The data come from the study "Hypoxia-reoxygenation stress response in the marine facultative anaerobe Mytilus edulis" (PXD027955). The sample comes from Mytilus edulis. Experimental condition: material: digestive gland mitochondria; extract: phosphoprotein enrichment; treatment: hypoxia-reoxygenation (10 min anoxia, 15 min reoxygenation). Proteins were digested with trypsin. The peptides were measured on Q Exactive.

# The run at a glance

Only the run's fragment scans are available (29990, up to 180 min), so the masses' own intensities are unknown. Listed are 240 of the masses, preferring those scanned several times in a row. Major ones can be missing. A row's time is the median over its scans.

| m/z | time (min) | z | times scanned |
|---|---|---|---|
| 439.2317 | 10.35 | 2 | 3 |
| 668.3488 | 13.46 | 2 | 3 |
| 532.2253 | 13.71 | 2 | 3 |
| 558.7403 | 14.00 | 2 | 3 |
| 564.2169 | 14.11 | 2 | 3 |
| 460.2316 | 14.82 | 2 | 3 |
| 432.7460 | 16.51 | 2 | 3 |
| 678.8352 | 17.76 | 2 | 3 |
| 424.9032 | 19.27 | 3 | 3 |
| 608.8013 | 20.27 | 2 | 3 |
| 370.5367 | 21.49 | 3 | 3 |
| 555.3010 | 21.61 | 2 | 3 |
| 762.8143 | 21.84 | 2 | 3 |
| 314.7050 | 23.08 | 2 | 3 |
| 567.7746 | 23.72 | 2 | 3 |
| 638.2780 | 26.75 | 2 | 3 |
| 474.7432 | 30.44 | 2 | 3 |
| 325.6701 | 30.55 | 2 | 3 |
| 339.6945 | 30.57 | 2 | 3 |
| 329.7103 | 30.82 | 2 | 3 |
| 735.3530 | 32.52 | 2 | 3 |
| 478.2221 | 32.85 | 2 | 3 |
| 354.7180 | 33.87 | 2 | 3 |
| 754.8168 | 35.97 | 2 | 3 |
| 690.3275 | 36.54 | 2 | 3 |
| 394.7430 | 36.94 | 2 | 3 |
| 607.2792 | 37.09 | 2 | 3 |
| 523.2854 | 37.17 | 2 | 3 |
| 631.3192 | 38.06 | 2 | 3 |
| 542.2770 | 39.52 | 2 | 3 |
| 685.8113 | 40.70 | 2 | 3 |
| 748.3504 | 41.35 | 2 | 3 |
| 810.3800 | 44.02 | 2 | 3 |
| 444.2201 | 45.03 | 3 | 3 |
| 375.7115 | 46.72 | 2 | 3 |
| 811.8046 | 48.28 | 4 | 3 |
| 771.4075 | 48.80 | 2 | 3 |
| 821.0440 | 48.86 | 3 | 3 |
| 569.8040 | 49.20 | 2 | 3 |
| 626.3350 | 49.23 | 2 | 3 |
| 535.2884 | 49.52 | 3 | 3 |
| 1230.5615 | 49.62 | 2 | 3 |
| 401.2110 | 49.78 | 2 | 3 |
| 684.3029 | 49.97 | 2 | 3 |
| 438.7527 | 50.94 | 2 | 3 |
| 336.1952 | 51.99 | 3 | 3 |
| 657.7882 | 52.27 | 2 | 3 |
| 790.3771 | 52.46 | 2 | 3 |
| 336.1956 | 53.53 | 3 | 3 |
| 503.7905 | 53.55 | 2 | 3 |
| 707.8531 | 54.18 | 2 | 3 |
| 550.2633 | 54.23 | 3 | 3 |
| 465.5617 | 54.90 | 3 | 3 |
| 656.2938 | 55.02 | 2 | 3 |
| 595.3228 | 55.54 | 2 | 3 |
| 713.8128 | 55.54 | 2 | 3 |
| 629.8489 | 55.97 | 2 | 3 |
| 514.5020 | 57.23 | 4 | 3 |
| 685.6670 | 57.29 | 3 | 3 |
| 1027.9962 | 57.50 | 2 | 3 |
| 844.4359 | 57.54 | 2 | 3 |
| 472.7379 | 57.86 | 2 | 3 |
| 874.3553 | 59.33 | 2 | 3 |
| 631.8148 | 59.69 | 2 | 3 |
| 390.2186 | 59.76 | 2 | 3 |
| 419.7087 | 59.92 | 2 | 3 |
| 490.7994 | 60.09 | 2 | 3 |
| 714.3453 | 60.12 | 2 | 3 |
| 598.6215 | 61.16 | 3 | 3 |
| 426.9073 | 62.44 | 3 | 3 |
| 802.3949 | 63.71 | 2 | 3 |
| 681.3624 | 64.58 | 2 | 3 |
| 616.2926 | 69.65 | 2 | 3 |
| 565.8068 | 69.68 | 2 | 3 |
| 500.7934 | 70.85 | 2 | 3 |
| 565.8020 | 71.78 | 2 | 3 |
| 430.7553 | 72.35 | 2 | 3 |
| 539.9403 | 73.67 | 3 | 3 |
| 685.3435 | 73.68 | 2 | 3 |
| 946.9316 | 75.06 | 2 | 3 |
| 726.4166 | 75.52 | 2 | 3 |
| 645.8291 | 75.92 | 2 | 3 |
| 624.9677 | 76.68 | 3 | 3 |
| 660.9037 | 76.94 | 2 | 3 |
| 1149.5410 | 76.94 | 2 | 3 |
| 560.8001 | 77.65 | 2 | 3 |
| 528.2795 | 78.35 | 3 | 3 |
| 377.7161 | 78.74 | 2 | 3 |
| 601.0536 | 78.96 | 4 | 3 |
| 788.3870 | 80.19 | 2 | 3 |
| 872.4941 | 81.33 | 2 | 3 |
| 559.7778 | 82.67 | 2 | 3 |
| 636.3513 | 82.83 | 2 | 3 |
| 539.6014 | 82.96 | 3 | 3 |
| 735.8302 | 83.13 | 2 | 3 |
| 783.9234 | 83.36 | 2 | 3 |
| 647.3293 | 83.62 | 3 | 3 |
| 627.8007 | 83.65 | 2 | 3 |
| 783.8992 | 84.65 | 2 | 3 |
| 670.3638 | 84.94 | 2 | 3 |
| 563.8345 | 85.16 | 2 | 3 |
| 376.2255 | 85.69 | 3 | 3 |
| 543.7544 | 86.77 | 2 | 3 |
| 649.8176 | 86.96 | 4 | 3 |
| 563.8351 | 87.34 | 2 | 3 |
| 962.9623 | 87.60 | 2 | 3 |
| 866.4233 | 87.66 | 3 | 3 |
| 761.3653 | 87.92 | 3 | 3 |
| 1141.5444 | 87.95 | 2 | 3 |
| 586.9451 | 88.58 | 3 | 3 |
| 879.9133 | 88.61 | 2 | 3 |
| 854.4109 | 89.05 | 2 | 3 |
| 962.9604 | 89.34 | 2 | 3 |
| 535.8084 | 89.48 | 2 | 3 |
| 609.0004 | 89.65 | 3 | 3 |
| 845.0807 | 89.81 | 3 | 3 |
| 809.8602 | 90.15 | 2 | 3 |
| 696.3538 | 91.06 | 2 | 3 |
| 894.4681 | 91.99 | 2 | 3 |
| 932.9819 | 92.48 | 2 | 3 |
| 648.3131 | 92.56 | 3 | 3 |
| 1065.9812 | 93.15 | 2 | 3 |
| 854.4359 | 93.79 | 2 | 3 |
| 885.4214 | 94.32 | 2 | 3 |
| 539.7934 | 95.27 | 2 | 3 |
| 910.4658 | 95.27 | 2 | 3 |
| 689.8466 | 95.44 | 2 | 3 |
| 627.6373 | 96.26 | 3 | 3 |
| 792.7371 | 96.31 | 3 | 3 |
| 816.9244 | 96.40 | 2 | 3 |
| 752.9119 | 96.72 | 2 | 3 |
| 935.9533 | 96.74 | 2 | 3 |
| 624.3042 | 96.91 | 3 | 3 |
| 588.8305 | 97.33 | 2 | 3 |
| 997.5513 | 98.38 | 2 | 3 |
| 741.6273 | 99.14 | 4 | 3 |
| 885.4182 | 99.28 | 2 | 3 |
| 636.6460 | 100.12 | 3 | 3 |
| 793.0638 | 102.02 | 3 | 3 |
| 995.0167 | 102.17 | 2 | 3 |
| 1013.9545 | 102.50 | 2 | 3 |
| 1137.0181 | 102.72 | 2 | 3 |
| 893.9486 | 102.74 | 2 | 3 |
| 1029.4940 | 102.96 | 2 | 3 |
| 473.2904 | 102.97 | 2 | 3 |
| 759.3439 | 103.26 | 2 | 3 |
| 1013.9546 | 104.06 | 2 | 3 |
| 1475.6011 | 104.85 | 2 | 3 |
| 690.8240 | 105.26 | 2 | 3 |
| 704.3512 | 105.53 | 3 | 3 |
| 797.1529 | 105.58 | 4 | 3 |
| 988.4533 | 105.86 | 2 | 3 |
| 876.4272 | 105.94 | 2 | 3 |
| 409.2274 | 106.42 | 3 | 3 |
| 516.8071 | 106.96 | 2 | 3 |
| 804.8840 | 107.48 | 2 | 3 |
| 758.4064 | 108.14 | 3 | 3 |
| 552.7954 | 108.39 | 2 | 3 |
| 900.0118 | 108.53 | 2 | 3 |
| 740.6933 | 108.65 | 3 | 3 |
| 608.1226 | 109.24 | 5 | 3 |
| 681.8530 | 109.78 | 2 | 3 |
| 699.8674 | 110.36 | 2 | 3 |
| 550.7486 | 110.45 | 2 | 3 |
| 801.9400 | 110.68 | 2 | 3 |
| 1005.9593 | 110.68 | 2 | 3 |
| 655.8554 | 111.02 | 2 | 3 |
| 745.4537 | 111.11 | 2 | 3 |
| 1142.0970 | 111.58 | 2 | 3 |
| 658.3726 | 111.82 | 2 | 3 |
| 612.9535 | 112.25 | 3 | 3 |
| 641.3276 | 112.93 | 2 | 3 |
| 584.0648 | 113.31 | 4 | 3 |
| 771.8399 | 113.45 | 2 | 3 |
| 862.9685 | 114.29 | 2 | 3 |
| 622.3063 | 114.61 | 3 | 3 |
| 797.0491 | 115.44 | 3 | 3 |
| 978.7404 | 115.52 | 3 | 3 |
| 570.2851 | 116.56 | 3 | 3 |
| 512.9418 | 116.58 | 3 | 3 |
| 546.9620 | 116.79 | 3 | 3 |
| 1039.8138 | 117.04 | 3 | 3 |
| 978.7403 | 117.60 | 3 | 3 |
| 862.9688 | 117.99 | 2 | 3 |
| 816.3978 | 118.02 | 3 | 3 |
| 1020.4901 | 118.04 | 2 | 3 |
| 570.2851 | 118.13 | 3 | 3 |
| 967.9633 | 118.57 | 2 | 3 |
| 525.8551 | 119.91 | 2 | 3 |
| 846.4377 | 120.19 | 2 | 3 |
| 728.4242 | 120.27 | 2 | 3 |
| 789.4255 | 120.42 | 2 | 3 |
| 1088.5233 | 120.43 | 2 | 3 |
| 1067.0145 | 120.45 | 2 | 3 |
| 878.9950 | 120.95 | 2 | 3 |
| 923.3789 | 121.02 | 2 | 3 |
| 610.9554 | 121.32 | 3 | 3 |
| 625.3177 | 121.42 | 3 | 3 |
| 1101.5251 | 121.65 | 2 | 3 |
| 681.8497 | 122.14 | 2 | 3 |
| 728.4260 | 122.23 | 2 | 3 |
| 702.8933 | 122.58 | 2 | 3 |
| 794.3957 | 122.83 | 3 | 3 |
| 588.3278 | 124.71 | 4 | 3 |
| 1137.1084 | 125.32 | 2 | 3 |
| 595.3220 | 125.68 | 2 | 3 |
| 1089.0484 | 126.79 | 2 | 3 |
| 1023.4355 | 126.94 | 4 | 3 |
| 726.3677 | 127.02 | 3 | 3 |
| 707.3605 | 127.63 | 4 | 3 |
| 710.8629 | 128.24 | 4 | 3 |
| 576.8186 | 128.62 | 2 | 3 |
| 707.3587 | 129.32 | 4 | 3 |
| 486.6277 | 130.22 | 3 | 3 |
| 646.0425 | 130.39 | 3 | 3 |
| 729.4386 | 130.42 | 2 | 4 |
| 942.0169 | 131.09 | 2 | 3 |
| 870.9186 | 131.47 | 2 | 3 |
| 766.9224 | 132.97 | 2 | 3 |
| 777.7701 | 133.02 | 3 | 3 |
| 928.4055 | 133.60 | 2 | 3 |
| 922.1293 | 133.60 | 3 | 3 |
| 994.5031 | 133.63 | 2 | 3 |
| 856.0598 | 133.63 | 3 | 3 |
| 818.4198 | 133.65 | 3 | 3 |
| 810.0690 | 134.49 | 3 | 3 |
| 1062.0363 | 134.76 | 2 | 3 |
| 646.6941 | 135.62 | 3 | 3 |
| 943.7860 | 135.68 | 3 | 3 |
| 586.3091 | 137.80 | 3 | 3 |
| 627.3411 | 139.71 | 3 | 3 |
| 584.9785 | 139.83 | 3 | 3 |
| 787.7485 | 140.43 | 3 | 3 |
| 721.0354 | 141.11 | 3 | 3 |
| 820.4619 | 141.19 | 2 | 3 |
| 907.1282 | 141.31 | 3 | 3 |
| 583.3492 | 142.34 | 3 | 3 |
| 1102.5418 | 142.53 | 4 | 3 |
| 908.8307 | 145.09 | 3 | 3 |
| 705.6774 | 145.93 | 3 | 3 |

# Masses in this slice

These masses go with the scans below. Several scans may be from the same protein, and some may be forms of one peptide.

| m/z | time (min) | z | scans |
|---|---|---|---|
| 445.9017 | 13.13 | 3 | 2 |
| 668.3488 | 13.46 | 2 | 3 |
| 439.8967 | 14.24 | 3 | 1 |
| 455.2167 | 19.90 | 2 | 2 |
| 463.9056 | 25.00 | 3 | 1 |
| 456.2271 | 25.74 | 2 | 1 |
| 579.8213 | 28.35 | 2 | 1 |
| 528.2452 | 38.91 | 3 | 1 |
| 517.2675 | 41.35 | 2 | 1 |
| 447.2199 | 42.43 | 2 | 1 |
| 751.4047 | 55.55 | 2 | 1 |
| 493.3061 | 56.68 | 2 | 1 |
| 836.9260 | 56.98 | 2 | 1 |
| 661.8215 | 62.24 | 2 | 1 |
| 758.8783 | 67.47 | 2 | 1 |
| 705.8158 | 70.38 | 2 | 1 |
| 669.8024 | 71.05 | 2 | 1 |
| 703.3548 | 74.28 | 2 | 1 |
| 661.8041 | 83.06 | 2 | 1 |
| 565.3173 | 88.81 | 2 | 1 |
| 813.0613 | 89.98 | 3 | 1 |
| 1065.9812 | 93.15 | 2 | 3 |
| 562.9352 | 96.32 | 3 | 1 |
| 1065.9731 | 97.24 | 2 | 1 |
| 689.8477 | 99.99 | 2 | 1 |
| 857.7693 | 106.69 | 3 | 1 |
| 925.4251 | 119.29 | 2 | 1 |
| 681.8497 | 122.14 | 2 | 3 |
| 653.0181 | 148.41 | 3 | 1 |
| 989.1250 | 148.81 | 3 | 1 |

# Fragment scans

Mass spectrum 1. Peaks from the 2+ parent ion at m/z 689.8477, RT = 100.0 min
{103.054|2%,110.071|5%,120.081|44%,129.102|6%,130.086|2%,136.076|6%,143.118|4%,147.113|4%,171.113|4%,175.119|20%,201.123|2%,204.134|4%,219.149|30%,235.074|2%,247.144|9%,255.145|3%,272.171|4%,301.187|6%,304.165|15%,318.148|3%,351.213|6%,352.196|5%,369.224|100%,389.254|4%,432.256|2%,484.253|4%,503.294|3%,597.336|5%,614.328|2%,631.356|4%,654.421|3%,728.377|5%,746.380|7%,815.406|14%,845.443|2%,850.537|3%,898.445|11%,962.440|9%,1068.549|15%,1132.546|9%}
Annotation:
  175.12 y1
  272.17 y2
  369.22 y3
  484.25 y4
  597.34 y5
  728.38 y6
  815.41 y7
  962.44 y8
  1132.55 y10
  247.14 b2
  304.17 b3
  255.15 y2-NH3
  351.21 y3-H2O
  352.20 y3-NH3
  898.45 y8-CH4SO
  1068.55 y10-CH4SO
  219.15 a2
  143.12 int GL-CO
  171.11 int GL
  235.07 int M(+15.99)S
  318.15 int GLM(+15.99)
  120.08 F immonium
What it could be:
  FVGLM(+15.99)SMIDPPR, firm, 99%

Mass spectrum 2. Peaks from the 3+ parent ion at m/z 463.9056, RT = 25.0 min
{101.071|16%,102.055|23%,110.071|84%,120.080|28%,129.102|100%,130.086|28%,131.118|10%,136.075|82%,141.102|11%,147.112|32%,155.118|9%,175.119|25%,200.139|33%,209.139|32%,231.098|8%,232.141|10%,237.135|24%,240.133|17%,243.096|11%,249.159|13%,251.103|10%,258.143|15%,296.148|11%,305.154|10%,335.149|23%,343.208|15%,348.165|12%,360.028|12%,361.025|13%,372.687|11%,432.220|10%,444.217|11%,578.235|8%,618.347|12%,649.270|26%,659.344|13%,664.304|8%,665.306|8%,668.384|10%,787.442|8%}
Annotation:
  147.11 y1
  618.35 y5
  237.14 b2
  305.15 b5++
  129.10 y1-H2O
  130.09 y1-NH3
  258.14 y2-NH3
  348.17 b3-H2O
  296.15 b5-H2O++
  209.14 a2
  231.10 int TE
  101.07 Q immonium
  102.06 E immonium
  110.07 H immonium
  136.08 Y immonium
What it could be:
  HVEKDYTELQK, good, 90%

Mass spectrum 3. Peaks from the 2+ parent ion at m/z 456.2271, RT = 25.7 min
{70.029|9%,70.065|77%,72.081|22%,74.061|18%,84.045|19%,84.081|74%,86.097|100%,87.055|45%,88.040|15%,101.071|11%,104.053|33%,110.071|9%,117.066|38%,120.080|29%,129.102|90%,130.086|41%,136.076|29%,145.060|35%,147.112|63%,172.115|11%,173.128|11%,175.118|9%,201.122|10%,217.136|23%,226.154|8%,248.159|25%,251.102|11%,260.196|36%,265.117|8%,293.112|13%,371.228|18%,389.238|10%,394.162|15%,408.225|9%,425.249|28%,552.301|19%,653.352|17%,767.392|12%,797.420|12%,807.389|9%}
Annotation:
  147.11 y1
  260.20 y2
  389.24 y3
  552.30 y4
  653.35 y5
  767.39 y6
  145.06 b2
  129.10 y1-H2O
  130.09 y1-NH3
  371.23 y3-H2O
  807.39 y7-NH3
  117.07 a2
  394.16 int TYE
  74.06 T immonium
  84.05 E-H2O immonium
  84.08 K-NH3 immonium
  86.10 L/I immonium
  87.06 N immonium
  136.08 Y immonium
What it could be:
  SGNTYEIK, firm, 99%

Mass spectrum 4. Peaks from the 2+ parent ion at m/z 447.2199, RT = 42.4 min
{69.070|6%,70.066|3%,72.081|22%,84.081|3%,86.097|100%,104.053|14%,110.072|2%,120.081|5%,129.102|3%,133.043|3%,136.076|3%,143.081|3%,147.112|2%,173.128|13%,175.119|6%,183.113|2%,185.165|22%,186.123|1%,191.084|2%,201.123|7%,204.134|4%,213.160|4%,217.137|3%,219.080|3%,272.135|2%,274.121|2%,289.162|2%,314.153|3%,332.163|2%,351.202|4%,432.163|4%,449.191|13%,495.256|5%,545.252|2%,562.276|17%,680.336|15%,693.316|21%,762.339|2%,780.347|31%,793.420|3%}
Annotation:
  175.12 y1
  289.16 y2
  449.19 y3
  562.28 y4
  693.32 y5
  780.35 y6
  201.12 b2
  332.16 b3
  272.14 y2-NH3
  432.16 y3-NH3
  545.25 y4-NH3
  762.34 y6-H2O
  183.11 b2-H2O
  314.15 b3-H2O
  173.13 a2
  191.08 int SM-CO
  219.08 int SM
  274.12 int LC(+57.02)
  86.10 L/I immonium
  104.05 M immonium
  133.04 C(cam) immonium
What it could be:
  ISMLC(+57.02)NR, firm, 99%

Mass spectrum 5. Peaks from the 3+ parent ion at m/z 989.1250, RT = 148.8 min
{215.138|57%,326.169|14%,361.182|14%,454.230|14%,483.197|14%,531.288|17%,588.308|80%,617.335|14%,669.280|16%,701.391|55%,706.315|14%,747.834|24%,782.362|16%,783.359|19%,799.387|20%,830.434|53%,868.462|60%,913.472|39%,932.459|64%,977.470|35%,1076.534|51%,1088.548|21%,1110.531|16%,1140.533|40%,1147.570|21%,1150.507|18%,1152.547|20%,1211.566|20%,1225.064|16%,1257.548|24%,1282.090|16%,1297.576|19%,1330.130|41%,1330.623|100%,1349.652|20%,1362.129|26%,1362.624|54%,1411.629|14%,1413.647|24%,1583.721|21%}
Annotation:
  361.18 y3
  531.29 y5
  588.31 y6
  701.39 y7
  830.43 y8
  977.47 y9
  1140.53 y10
  1211.57 y11
  1362.13 y23++
  913.47 y9-CH4SO
  1076.53 y10-CH4SO
  1147.57 y11-CH4SO
  1330.13 y23-CH4SO++
  215.14 a2
  326.17 int PLD
  1330.62 y23-CH4SO++ isotope
  1362.62 y23++ isotope
What it could be:
  EIPLDDNFREYFNTAYM(+15.99)ELGGLGER, good, 90%

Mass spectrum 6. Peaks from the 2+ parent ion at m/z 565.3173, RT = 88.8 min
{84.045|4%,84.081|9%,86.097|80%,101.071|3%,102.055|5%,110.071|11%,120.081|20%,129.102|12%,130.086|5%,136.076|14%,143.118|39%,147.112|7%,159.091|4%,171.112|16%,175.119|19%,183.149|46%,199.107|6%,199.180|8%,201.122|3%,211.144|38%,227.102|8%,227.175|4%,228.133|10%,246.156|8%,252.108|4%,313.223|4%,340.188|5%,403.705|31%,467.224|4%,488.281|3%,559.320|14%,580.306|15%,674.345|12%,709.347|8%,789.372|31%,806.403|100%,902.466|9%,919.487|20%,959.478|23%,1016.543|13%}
Annotation:
  175.12 y1
  467.22 y3
  580.31 y4
  709.35 y5
  806.40 y6
  403.71 y6++
  919.49 y7
  1016.54 y8
  211.14 b2
  789.37 y6-NH3
  902.47 y7-NH3
  183.15 a2
  199.11 int PE-CO
  227.10 int PE
  340.19 int LPE
  84.05 E-H2O immonium
  86.10 L/I immonium
  102.06 E immonium
  136.08 Y immonium
What it could be:
  IPLPELYER, firm, 99%

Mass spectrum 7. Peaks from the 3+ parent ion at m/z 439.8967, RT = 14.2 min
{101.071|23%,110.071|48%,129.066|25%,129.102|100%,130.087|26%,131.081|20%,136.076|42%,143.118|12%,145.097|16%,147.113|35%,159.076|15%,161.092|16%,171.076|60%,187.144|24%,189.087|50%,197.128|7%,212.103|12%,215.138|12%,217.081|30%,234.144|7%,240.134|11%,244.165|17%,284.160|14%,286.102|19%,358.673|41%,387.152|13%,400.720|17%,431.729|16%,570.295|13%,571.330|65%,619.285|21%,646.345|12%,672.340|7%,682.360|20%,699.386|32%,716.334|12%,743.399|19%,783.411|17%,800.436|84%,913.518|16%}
Annotation:
  147.11 y1
  244.17 y2
  571.33 y5
  699.39 y6
  800.44 y7
  400.72 y7++
  913.52 y8
  217.08 b2
  619.29 b6
  129.10 y1-H2O
  130.09 y1-NH3
  682.36 y6-NH3
  783.41 y7-NH3
  286.10 b3-H2O
  387.15 b4-H2O
  189.09 a2
  187.14 int TI-CO
  197.13 int TI-H2O
  215.14 int TI
  101.07 Q immonium
What it could be:
  TDSTITQGNRPK, firm, 99%

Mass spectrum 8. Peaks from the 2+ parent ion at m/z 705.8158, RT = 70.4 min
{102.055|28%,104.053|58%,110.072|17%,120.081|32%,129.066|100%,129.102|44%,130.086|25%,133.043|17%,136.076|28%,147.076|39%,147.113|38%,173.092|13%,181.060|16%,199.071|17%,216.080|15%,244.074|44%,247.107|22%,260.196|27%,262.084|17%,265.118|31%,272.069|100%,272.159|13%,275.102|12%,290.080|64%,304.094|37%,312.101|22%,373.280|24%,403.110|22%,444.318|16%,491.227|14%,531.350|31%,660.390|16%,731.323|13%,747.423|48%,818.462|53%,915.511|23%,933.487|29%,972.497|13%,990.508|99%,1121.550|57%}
Annotation:
  147.11 y1
  260.20 y2
  373.28 y3
  444.32 y4
  531.35 y5
  660.39 y6
  747.42 y7
  818.46 y8
  933.49 y9
  990.51 y10
  1121.55 y11
  290.08 b2
  129.10 y1-H2O
  130.09 y1-NH3
  972.50 y10-H2O
  272.07 b2-H2O
  403.11 b3-H2O
  102.06 a1
  262.08 a2
  272.16 int SAL
  304.09 int MGD
  104.05 M immonium
  133.04 C(cam) immonium
What it could be:
  EC(+57.02)MGDASESALLK, firm, 99%

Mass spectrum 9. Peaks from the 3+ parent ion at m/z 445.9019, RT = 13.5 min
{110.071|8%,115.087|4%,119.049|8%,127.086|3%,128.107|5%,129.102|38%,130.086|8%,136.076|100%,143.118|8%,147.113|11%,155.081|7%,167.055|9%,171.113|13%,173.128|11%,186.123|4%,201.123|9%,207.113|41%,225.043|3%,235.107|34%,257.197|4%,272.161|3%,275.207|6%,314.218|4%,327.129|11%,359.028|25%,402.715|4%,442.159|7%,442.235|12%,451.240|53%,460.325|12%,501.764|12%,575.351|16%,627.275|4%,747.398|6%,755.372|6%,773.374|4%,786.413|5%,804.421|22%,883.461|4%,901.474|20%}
Annotation:
  147.11 y1
  275.21 y2
  460.33 y4
  575.35 y5
  747.40 y7
  804.42 y8
  402.72 y8++
  901.47 y9
  451.24 y9++
  501.76 y10++
  235.11 b2
  129.10 y1-H2O
  130.09 y1-NH3
  257.20 y2-H2O
  786.41 y8-H2O
  883.46 y9-H2O
  442.24 y9-H2O++
  207.11 a2
  127.09 int PG-CO
  143.12 int AV-CO
  155.08 int PG
  171.11 int AV
  173.13 int VT-CO
  186.12 int GK
  201.12 int VT
  272.16 int AVT
  314.22 int GKK
  327.13 int PGGD
  442.16 int PGGDD
  136.08 Y immonium
What it could be:
  YAVTPGGDDGKKK, firm, 99%

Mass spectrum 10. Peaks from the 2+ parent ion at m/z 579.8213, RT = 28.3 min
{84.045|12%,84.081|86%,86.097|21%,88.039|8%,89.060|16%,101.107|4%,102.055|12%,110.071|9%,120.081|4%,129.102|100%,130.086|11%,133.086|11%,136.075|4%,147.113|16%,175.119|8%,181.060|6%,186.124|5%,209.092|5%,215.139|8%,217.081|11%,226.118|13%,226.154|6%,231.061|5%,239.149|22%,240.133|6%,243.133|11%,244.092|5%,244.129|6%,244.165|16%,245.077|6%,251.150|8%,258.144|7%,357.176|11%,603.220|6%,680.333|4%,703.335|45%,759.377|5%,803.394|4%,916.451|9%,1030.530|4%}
Annotation:
  147.11 y1
  1030.53 y9
  129.10 y1-H2O
  130.09 y1-NH3
  258.14 y2-H2O
  226.12 b2-NH3
  101.11 a1
  84.05 E-H2O immonium
  84.08 K-NH3 immonium
  86.10 L/I immonium
  102.06 E immonium
What it could be:
  KNEEIAVVEK, tentative, 60%

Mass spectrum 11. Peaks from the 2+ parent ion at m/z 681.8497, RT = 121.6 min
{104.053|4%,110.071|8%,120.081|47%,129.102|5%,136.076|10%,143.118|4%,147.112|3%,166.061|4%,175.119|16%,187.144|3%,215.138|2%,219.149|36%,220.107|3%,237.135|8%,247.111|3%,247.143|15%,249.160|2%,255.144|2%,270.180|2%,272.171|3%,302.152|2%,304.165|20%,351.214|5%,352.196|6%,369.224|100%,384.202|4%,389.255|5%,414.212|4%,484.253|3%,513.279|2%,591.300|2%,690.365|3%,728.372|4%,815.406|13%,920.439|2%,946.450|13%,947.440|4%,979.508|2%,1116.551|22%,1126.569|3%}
Relative to scan 1, this peptide measures about 16.00 Da lighter. The peaks in common include scan 1's b2, b3, y1, y2, y3, y4, y6 and y7. Moved by the same mass: that scan's y8 to 946.45, y10 to 1116.55.
Annotation:
  175.12 y1
  272.17 y2
  369.22 y3
  484.25 y4
  728.37 y6
  815.41 y7
  946.45 y8
  1116.55 y10
  247.14 b2
  304.17 b3
  255.14 y2-NH3
  351.21 y3-H2O
  352.20 y3-NH3
  219.15 a2
  270.18 int VGL
  302.15 int GLM
  104.05 M immonium
  120.08 F immonium
What it could be:
  FVGLMSMIDPPR, firm, 99%

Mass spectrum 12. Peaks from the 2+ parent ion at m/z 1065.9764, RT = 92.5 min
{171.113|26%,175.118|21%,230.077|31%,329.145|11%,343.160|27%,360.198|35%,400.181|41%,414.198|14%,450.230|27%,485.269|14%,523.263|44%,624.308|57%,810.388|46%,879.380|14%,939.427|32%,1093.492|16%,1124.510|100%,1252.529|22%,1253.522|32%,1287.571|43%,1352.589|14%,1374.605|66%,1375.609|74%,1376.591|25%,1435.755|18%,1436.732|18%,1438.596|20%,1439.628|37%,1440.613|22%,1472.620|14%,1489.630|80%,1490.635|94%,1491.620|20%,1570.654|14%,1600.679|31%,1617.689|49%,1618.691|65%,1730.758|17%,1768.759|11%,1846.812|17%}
Annotation:
  175.12 y1
  360.20 y3
  523.26 y4
  624.31 y5
  810.39 y6
  939.43 y7
  1124.51 y9
  1287.57 y10
  1374.61 y11
  1489.63 y12
  1617.69 y13
  1730.76 y14
  171.11 b2
  400.18 b4
  230.08 int ND
  329.15 int VND
  343.16 int NDL
  1375.61 y11 isotope
  1490.64 y12 isotope
  1618.69 y13 isotope
What it could be:
  AVNDLQDSYGQEWTYGQR at M+1, good, 90%

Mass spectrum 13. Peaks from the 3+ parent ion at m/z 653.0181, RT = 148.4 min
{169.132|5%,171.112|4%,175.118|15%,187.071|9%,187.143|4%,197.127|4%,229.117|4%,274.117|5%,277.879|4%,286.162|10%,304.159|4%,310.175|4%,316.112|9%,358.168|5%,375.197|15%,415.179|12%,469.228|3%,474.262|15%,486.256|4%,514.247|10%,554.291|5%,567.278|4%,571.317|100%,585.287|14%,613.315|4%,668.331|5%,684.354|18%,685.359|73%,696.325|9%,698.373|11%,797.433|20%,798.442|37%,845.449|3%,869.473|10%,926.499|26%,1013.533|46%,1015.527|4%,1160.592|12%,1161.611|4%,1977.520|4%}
Annotation:
  175.12 y1
  304.16 y2
  375.20 y3
  474.26 y4
  571.32 y5
  286.16 y5++
  685.36 y6
  798.44 y7
  869.47 y8
  926.50 y9
  1013.53 y10
  1160.59 y11
  415.18 b4
  514.25 b5
  613.32 b6
  684.35 b7
  797.43 b8
  358.17 y3-NH3
  554.29 y5-NH3
  668.33 y6-NH3
  486.26 a5
  169.13 int PV-CO
  171.11 int VA
  187.07 int GE
  197.13 int PV
  229.12 int EV
  316.11 int GEE
What it could be:
  VGEEVVALFSGALNPVAER, firm, 99%

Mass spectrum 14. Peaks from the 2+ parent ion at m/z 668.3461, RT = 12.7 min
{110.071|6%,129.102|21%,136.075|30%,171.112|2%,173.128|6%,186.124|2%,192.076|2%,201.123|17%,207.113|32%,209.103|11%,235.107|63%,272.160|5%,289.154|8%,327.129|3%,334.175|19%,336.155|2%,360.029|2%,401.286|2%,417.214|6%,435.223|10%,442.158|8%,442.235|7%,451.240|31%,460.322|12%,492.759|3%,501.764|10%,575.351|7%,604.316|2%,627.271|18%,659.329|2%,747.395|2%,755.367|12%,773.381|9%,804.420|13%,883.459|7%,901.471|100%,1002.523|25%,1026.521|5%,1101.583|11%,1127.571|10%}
The same neutral mass as scan 9, in a different charge state. Recurring here: that scan's b2, y4, y5, y7, y8, y9, y9++ and y10++.
Annotation:
  460.32 y4
  575.35 y5
  747.40 y7
  804.42 y8
  901.47 y9
  451.24 y9++
  1002.52 y10
  501.76 y10++
  1101.58 y11
  235.11 b2
  334.18 b3
  435.22 b4
  129.10 y1-H2O
  883.46 y9-H2O
  442.24 y9-H2O++
  492.76 y10-H2O++
  417.21 b4-H2O
  207.11 a2
  171.11 int AV
  173.13 int VT-CO
  186.12 int GK
  201.12 int VT
  272.16 int AVT
  327.13 int PGGD
  442.16 int PGGDD
  136.08 Y immonium
What it could be:
  YAVTPGGDDGKKK, firm, 99%

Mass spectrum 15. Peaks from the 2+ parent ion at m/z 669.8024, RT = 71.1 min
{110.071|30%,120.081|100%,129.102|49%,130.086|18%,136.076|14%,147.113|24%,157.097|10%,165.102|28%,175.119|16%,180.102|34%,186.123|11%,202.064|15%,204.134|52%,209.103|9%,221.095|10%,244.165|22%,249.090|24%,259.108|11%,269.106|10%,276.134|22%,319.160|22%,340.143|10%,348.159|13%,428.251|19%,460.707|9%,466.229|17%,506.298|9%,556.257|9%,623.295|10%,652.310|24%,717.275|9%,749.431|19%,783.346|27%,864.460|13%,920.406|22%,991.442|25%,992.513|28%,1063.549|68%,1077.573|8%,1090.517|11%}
Annotation:
  147.11 y1
  204.13 y2
  319.16 y3
  466.23 y4
  652.31 y5
  783.35 y6
  920.41 y7
  460.71 y7++
  991.44 y8
  1090.52 y9
  249.09 b2
  348.16 b3
  556.26 b5
  129.10 y1-H2O
  130.09 y1-NH3
  186.12 y2-H2O
  623.30 b6-CH4SO
  221.10 a2
  209.10 int AH
  269.11 int HM
  340.14 int AHM
  110.07 H immonium
  120.08 F immonium
What it could be:
  M(+15.99)TVAHMWFDGK, firm, 99%
Probable co-eluting peptide: FQAGADYNVVVR/2 at m/z 669.84, with y1 175.12, b2 276.13, y6 749.43, y7 864.46, y9 992.51, y10 1063.55

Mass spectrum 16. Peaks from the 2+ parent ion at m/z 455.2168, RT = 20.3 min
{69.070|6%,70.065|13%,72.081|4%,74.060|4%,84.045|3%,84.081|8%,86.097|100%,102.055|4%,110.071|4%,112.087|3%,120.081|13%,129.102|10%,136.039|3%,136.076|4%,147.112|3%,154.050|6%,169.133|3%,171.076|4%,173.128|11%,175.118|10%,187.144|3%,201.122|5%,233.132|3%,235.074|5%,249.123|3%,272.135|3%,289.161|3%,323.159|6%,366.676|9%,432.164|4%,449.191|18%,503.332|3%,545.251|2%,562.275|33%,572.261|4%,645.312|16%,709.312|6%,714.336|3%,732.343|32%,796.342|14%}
Against scan 4, this peptide measures about 15.99 Da heavier. Shared peaks include that scan's b2, y1, y2, y3 and y4. Moved by the same mass: that scan's y5 to 709.31, y6 to 796.34.
Annotation:
  175.12 y1
  289.16 y2
  449.19 y3
  562.28 y4
  709.31 y5
  796.34 y6
  201.12 b2
  272.14 y2-NH3
  432.16 y3-NH3
  545.25 y4-NH3
  645.31 y5-CH4SO
  732.34 y6-CH4SO
  173.13 a2
  235.07 int SM(+15.99)
  86.10 L/I immonium
  112.09 R-NH3 immonium
What it could be:
  ISM(+15.99)LC(+57.02)NR, firm, 99%

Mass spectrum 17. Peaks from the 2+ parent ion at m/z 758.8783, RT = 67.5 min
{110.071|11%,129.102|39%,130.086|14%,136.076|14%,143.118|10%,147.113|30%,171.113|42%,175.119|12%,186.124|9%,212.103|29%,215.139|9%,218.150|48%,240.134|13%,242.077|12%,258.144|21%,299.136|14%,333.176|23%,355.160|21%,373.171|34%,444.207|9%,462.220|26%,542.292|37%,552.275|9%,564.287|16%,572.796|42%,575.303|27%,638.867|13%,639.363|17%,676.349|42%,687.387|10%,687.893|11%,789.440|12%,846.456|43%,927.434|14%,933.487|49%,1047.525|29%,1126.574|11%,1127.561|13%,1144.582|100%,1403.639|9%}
Annotation:
  147.11 y1
  218.15 y2
  333.18 y3
  462.22 y4
  575.30 y5
  676.35 y6
  789.44 y7
  846.46 y8
  933.49 y9
  1047.53 y10
  1144.58 y11
  572.80 y11++
  171.11 b2
  258.14 b3
  373.17 b4
  129.10 y1-H2O
  130.09 y1-NH3
  444.21 y4-H2O
  1126.57 y11-H2O
  1127.56 y11-NH3
  564.29 y11-NH3++
  240.13 b3-H2O
  355.16 b4-H2O
  143.12 a2
  212.10 int PN
  215.14 int LT
  299.14 int PNS
What it could be:
  LGSDPNSGLTIEDAK, firm, 99%

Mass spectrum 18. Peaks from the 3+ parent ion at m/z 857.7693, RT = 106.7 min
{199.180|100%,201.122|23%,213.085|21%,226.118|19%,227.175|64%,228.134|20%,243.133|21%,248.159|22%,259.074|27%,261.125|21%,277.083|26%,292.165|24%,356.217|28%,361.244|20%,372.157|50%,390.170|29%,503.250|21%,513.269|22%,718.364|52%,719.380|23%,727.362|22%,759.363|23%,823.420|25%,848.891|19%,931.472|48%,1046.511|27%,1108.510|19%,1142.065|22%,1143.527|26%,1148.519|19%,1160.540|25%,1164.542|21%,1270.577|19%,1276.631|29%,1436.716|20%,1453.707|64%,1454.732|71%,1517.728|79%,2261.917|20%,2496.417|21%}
Annotation:
  248.16 y2
  361.24 y3
  718.36 y6
  931.47 y8
  1046.51 y9
  1160.54 y10
  1517.73 y13
  759.36 y13++
  823.42 y14++
  227.18 b2
  356.22 b3
  503.25 b4
  1143.53 y10-NH3
  727.36 y13-CH4SO++
  1164.54 y19-NH3++
  199.18 a2
  228.13 int IN
  243.13 int LE
  259.07 int EM(+15.99)-H2O
  261.13 int M(+15.99)L
  277.08 int EM(+15.99)
  292.17 int YK
  372.16 int LEM(+15.99)-H2O
  390.17 int LEM(+15.99)
What it could be:
  ILEM(+15.99)LFYKPM(+15.99)INDNVNENLTK, firm, 99%

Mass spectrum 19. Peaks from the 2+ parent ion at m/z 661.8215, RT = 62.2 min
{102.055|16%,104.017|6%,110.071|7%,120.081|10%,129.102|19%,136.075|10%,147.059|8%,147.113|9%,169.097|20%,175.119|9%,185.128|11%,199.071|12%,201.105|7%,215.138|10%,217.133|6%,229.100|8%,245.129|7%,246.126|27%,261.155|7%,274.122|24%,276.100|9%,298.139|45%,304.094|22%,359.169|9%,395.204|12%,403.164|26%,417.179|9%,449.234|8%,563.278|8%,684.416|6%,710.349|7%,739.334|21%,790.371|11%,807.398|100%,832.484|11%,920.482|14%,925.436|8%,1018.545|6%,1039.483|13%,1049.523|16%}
Annotation:
  147.11 y1
  261.16 y2
  449.23 y4
  563.28 y5
  710.35 y6
  807.40 y7
  920.48 y8
  1049.52 y9
  274.12 b2
  403.16 b3
  129.10 y1-H2O
  790.37 y7-NH3
  246.13 a2
  217.13 int PF-CO
  245.13 int PF
  276.10 int C(+71.04)E-CO
  304.09 int C(+71.04)E
  359.17 int PFN
  417.18 int C(+71.04)EI
  102.06 E immonium
  120.08 F immonium
What it could be:
  VC(+71.04)EIPFNSTNK, fair, 75%

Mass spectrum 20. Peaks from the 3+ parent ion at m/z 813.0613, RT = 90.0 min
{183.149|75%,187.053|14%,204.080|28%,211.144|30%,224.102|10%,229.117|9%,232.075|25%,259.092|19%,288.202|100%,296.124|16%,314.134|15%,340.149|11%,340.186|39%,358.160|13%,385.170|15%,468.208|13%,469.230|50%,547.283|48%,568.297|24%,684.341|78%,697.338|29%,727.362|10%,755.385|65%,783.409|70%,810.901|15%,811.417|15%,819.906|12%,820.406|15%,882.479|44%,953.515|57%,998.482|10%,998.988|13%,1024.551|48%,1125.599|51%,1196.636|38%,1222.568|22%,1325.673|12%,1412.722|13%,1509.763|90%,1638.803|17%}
Annotation:
  288.20 y2
  547.28 y5
  684.34 y6
  783.41 y7
  882.48 y8
  953.52 y9
  1024.55 y10
  1125.60 y11
  1196.64 y12
  1325.67 y13
  1412.72 y14
  1509.76 y15
  755.39 y15++
  1638.80 y16
  819.91 y16++
  998.48 y19++
  232.08 b2
  810.90 y16-H2O++
  204.08 a2
  183.15 int PI-CO
  211.14 int PI
  229.12 int EV
  259.09 int EE
  296.12 int EPS-H2O
  314.13 int EPS
  340.15 int EEV-H2O
  340.19 int PIE
  358.16 int EEV
  385.17 int PSEA
  469.23 int PIEE
  568.30 int PIEEV
  697.34 int PIEEVE
  820.41 y16++ isotope
  998.99 y19++ isotope
What it could be:
  GC(+71.04)PIEEVEPSEATAAVVHGSDLR, fair, 75%

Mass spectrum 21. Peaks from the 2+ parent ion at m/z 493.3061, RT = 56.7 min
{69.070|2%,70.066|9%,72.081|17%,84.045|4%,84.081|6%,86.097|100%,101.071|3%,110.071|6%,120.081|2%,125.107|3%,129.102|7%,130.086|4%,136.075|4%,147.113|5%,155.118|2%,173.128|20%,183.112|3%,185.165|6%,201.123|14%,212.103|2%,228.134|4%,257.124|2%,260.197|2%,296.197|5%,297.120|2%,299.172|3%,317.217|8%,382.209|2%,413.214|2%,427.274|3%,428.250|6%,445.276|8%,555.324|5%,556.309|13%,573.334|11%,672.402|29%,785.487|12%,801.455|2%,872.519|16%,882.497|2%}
Annotation:
  147.11 y1
  260.20 y2
  317.22 y3
  445.28 y4
  573.33 y5
  672.40 y6
  785.49 y7
  872.52 y8
  201.12 b2
  129.10 y1-H2O
  130.09 y1-NH3
  428.25 y4-NH3
  556.31 y5-NH3
  183.11 b2-H2O
  296.20 b3-H2O
  173.13 a2
  228.13 int VQ
  257.12 int QQ
  299.17 int QGL
  413.21 int VQQG
  72.08 V immonium
  84.05 Q-NH3 immonium
  84.08 K-NH3 immonium
  86.10 L/I immonium
  101.07 Q immonium
What it could be:
  LSIVQQGLK, firm, 99%

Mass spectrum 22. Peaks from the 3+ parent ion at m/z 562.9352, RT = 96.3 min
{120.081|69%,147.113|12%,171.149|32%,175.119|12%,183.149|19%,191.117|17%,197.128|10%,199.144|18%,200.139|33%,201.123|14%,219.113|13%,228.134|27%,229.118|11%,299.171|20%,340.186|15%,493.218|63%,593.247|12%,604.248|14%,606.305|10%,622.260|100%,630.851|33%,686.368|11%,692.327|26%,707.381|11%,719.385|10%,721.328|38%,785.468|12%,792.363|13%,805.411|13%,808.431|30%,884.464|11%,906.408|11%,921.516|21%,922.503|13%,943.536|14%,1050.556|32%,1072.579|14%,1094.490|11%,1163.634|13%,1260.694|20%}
Annotation:
  175.12 y1
  493.22 y4
  622.26 y5
  721.33 y6
  792.36 y7
  906.41 y8
  1094.49 y10
  228.13 b2
  299.17 b3
  604.25 y5-H2O
  200.14 a2
  191.12 int AF-CO
  201.12 int VE-CO
  219.11 int AF
  229.12 int VE
  120.08 F immonium
What it could be:
  NLAFFSTNAVEGTC(+57.02)R, firm, 99%

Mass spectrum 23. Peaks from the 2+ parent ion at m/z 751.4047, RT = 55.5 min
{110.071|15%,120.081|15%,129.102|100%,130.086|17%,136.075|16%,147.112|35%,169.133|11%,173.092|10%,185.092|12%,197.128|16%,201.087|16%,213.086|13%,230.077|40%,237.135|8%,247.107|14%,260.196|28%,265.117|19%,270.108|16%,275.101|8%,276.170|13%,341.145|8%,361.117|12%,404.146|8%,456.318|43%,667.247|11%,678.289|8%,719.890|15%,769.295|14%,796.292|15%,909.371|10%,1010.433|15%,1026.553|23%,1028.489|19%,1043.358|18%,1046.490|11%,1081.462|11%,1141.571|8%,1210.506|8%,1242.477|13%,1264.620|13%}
Annotation:
  147.11 y1
  260.20 y2
  456.32 y4
  1026.55 y10
  201.09 b2
  1046.49 b10
  129.10 y1-H2O
  130.09 y1-NH3
  173.09 a2
  120.08 F immonium
What it could be:
  AEFKGGQDNVPVLK, good, 90%
Probable co-eluting peptide: EYEATLEEC(+57.02)C(+57.02)AK/2 at m/z 751.81, with y6 796.29, y8 1010.43, y9 1081.46, y10 1210.51

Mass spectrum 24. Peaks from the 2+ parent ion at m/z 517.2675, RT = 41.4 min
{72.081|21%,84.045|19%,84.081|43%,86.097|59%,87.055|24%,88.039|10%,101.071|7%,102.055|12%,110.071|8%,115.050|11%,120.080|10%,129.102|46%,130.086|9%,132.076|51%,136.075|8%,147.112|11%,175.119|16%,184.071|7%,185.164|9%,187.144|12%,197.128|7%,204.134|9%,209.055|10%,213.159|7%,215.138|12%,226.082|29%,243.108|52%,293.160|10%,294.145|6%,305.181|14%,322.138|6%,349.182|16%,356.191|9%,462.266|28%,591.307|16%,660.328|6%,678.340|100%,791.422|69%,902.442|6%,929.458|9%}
Annotation:
  175.12 y1
  349.18 y3
  462.27 y4
  591.31 y5
  678.34 y6
  791.42 y7
  243.11 b2
  356.19 b3
  660.33 y6-H2O
  226.08 b2-NH3
  87.06 a1
  84.05 E-H2O immonium
  86.10 L/I immonium
  101.07 Q immonium
  102.06 E immonium
What it could be:
  NQISELSSR, firm, 99%

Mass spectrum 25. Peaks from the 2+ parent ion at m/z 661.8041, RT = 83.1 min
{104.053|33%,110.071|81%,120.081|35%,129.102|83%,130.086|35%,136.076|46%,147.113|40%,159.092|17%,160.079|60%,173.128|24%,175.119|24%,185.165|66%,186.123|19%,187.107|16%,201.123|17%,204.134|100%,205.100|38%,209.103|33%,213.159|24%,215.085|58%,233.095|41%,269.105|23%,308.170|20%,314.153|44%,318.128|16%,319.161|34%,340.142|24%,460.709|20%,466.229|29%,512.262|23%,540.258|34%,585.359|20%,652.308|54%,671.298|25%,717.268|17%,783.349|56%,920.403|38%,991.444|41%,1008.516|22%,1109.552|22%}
Against scan 15, this peptide measures about 16.00 Da lighter. The peaks in common include scan 15's y2, y3, y4, y5, y6, y7, y7++ and y8. Moved by the same mass: that scan's b2 to 233.10, b5 to 540.26.
Annotation:
  147.11 y1
  204.13 y2
  319.16 y3
  466.23 y4
  652.31 y5
  783.35 y6
  920.40 y7
  460.71 y7++
  991.44 y8
  233.10 b2
  540.26 b5
  671.30 b6
  129.10 y1-H2O
  130.09 y1-NH3
  186.12 y2-H2O
  187.11 y2-NH3
  215.09 b2-H2O
  314.15 b3-H2O
  205.10 a2
  512.26 a5
  173.13 int TV-CO
  201.12 int TV
  209.10 int AH
  269.11 int HM
  308.17 int VAH
  318.13 int MW
  340.14 int AHM
  104.05 M immonium
  110.07 H immonium
  120.08 F immonium
  159.09 W immonium
What it could be:
  MTVAHMWFDGK, firm, 99%

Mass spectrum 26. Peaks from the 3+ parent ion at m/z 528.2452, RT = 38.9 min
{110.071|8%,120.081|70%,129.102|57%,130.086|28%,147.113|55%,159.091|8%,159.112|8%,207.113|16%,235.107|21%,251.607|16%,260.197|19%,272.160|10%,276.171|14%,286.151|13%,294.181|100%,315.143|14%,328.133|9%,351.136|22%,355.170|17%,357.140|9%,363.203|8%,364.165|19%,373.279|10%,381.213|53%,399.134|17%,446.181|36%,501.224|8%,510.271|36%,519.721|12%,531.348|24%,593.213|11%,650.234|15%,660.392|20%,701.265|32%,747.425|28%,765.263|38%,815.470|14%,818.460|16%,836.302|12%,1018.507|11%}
Against scan 8, the neutral mass is about 172.10 Da heavier. Shared peaks include scan 8's y1, y2, y3, y5, y6, y7 and y8.
Annotation:
  147.11 y1
  260.20 y2
  373.28 y3
  531.35 y5
  660.39 y6
  747.43 y7
  818.46 y8
  286.15 b2
  446.18 b3
  593.21 b4
  650.23 b5
  765.26 b6
  836.30 b7
  129.10 y1-H2O
  130.09 y1-NH3
  701.27 b6-CH4SO
  272.16 int SAL
What it could be:
  REC(+57.02)M(+15.99)GDASESALLK, firm, 99%

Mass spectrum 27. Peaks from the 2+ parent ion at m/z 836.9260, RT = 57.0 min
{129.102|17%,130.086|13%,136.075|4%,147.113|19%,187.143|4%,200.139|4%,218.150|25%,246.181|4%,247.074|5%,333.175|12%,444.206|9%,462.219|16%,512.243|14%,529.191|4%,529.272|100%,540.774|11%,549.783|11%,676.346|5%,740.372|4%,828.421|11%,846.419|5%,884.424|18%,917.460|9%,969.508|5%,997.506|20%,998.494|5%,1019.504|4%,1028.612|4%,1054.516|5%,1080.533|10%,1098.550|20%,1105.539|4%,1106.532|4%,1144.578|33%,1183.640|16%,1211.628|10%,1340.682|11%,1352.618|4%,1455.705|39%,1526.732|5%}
Relative to scan 17, this peptide measures about 156.10 Da heavier. Shared peaks include scan 17's y1, y2, y3, y4, y6 and y11. Moved by the same mass: scan 17's b4 to 529.27 (b5 here).
Annotation:
  147.11 y1
  218.15 y2
  333.18 y3
  462.22 y4
  676.35 y6
  1144.58 y11
  529.27 b5
  740.37 b7
  884.42 b9
  997.51 b10
  1098.55 b11
  549.78 b11++
  1211.63 b12
  1340.68 b13
  1455.71 b14
  1526.73 b15
  129.10 y1-H2O
  130.09 y1-NH3
  200.14 y2-H2O
  444.21 y4-H2O
  512.24 b5-NH3
  1080.53 b11-H2O
  540.77 b11-H2O++
  969.51 a10
  1183.64 a12
  828.42 parent-NH3++
What it could be:
  RLGSDPNSGLTIEDAK, firm, 99%

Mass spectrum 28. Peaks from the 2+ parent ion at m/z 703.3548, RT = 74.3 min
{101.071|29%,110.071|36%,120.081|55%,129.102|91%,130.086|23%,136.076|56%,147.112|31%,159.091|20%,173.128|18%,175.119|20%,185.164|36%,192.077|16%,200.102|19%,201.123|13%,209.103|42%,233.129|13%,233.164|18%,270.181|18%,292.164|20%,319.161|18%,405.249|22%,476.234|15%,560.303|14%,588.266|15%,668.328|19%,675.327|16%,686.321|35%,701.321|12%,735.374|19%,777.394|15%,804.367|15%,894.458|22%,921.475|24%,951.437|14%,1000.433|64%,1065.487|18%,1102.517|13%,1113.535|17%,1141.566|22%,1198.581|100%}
Annotation:
  147.11 y1
  319.16 y3
  560.30 y5
  675.33 y6
  804.37 y7
  951.44 y8
  1065.49 y9
  129.10 y1-H2O
  130.09 y1-NH3
  588.27 y10-H2O++
  185.16 a2
  101.07 Q immonium
  120.08 F immonium
What it could be:
  LVQNFEDLQGDK, firm, 99%

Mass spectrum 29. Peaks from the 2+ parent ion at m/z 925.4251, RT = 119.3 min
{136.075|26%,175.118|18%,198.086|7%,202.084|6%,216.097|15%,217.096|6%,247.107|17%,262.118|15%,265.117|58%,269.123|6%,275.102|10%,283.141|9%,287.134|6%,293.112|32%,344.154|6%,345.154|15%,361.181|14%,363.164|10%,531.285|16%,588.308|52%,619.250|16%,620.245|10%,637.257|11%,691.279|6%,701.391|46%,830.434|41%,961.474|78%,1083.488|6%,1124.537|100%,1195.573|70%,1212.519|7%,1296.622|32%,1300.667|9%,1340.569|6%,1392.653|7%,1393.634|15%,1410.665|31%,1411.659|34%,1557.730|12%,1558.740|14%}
Compared with scan 5, this peptide measures about 1115.52 Da lighter. The peaks in common include scan 5's y3, y5, y6, y7 and y8.
Annotation:
  175.12 y1
  361.18 y3
  531.29 y5
  588.31 y6
  701.39 y7
  830.43 y8
  961.47 y9
  1124.54 y10
  1195.57 y11
  1296.62 y12
  1410.67 y13
  1557.73 y14
  293.11 b2
  287.13 y2-NH3
  344.15 y3-NH3
  1392.65 y13-H2O
  1393.63 y13-NH3
  275.10 b2-H2O
  637.26 b5-H2O
  265.12 a2
  198.09 int NT-H2O
  216.10 int NT
  262.12 int FN
  345.15 int FNT-H2O
  363.16 int FNT
  136.08 Y immonium
  1411.66 y13 isotope
  1558.74 y14 isotope
What it could be:
  EYFNTAYMELGGLGER, firm, 99%

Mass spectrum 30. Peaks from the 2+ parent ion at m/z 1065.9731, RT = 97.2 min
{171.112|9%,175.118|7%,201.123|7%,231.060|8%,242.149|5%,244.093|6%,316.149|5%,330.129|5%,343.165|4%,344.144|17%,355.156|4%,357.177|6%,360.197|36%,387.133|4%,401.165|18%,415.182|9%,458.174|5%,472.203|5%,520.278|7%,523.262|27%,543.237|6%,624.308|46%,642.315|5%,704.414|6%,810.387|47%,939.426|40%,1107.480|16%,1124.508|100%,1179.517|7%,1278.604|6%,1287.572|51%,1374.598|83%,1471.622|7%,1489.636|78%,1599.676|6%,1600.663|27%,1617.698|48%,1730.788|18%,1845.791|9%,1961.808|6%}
Annotation:
  175.12 y1
  360.20 y3
  523.26 y4
  624.31 y5
  810.39 y6
  939.43 y7
  1124.51 y9
  1287.57 y10
  1374.60 y11
  1489.64 y12
  1617.70 y13
  1730.79 y14
  1845.79 y15
  171.11 b2
  401.17 b4
  642.32 b6
  1107.48 y9-NH3
  1471.62 y12-H2O
  1599.68 y13-H2O
  1600.66 y13-NH3
  231.06 int N(+0.98)D
  242.15 int LQ
  244.09 int QD
  330.13 int VN(+0.98)D
  344.14 int N(+0.98)DL
  357.18 int DLQ
  472.20 int N(+0.98)DLQ
What it could be:
  AVN(+0.98)DLQDSYGQEWTYGQR, firm, 98%

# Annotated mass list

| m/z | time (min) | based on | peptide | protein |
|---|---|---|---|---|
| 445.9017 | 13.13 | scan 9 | YAVTPGGDDGKKK | Sodium/potassium-transporting ATPase subunit alpha (A0A8S3QQF6) |
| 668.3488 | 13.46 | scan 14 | YAVTPGGDDGKKK | Sodium/potassium-transporting ATPase subunit alpha (A0A8S3QQF6) |
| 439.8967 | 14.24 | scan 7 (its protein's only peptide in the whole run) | TDSTITQGNRPK | Uncharacterized protein (A0A8S3VBB8) (rests on one peptide) |
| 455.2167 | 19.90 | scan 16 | ISM(+15.99)LC(+57.02)NR | Sodium/potassium-transporting ATPase subunit alpha (A0A8S3QQF6) |
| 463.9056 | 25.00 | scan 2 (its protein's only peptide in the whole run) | HVEKDYTELQK | RUN and FYVE domain-containing protein 2,RUN and FYVE domain-containing protein 1 (A0A8S3Q1G6) (rests on one peptide) |
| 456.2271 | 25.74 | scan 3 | SGNTYEIK | Sodium/potassium-transporting ATPase subunit alpha (A0A8S3QQF6) |
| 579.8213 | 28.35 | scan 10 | KNEEIAVVEK (uncertain) | ARHGEF12 (A0A8S3R9B0), if the peptide is right |
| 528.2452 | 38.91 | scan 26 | REC(+57.02)M(+15.99)GDASESALLK | Sodium/potassium-transporting ATPase subunit alpha (A0A8S3QQF6) |
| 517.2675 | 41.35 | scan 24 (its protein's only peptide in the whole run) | NQISELSSR | Mitochondria-eating protein C-terminal domain-containing protein (A0A8S3RVA8) (rests on one peptide) |
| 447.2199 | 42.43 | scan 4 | ISMLC(+57.02)NR | Sodium/potassium-transporting ATPase subunit alpha (A0A8S3QQF6) |
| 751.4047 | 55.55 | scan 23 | AEFKGGQDNVPVLK | Sodium/potassium-transporting ATPase subunit alpha (A0A8S3QQF6) |
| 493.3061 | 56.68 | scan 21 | LSIVQQGLK | Sodium/potassium-transporting ATPase subunit alpha (A0A8S3QQF6) |
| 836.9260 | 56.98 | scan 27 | RLGSDPNSGLTIEDAK | Sodium/potassium-transporting ATPase subunit alpha (A0A8S3QQF6) |
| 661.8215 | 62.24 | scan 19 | VC(+71.04)EIPFNSTNK (uncertain) | Sodium/potassium-transporting ATPase subunit alpha (A0A8S3QQF6), if the peptide is right |
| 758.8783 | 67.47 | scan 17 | LGSDPNSGLTIEDAK | Sodium/potassium-transporting ATPase subunit alpha (A0A8S3QQF6) |
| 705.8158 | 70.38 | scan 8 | EC(+57.02)MGDASESALLK | Sodium/potassium-transporting ATPase subunit alpha (A0A8S3QQF6) |
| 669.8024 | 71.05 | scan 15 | M(+15.99)TVAHMWFDGK | Sodium/potassium-transporting ATPase subunit alpha (A0A8S3QQF6) |
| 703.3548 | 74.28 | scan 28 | LVQNFEDLQGDK | ARHGEF12 (A0A8S3R9B0) |
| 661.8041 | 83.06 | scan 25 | MTVAHMWFDGK | Sodium/potassium-transporting ATPase subunit alpha (A0A8S3QQF6) |
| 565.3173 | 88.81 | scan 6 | IPLPELYER | Sodium/potassium-transporting ATPase subunit alpha (A0A8S3QQF6) |
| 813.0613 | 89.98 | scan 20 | GC(+71.04)PIEEVEPSEATAAVVHGSDLR (uncertain) | Sodium/potassium-transporting ATPase subunit alpha (A0A8S3QQF6), if the peptide is right |
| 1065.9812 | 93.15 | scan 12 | AVNDLQDSYGQEWTYGQR at M+1 | Sodium/potassium-transporting ATPase subunit alpha (A0A8S3QQF6) |
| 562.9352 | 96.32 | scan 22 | NLAFFSTNAVEGTC(+57.02)R | Sodium/potassium-transporting ATPase subunit alpha (A0A8S3QQF6) |
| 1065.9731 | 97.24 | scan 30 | AVN(+0.98)DLQDSYGQEWTYGQR | Sodium/potassium-transporting ATPase subunit alpha (A0A8S3QQF6) |
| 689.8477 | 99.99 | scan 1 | FVGLM(+15.99)SMIDPPR | Sodium/potassium-transporting ATPase subunit alpha (A0A8S3QQF6) |
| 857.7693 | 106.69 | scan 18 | ILEM(+15.99)LFYKPM(+15.99)INDNVNENLTK | ARHGEF12 (A0A8S3R9B0) |
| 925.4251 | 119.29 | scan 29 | EYFNTAYMELGGLGER | Sodium/potassium-transporting ATPase subunit alpha (A0A8S3QQF6) |
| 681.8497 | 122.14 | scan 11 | FVGLMSMIDPPR | Sodium/potassium-transporting ATPase subunit alpha (A0A8S3QQF6) |
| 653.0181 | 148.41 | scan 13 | VGEEVVALFSGALNPVAER | AP3D (A0A8S3S041) |
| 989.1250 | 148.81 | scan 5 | EIPLDDNFREYFNTAYM(+15.99)ELGGLGER | Sodium/potassium-transporting ATPase subunit alpha (A0A8S3QQF6) |

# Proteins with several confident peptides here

- Scans 1, 3, 4, 5, 6, 8, 9, 11, 12, 14, 15, 16, 17, 21, 22, 23, 25, 26, 27, 29 and 30: 16 peptides of Sodium/potassium-transporting ATPase subunit alpha (MEDL_12632, A0A8S3QQF6). These scans cover residues 20-32, 56-79, 184-191, 251-265, 396-406, 434-468, 537-561, 595-606, 904-921 and 952-960 of its 1033 residues. Scans 19 and 20 may belong here too.
- Scans 18 and 28: 2 peptides of ARHGEF12 (MEDL_16250, A0A8S3R9B0). These scans cover residues 739-750 and 887-907 of its 1757 residues. Scan 10 may belong here too.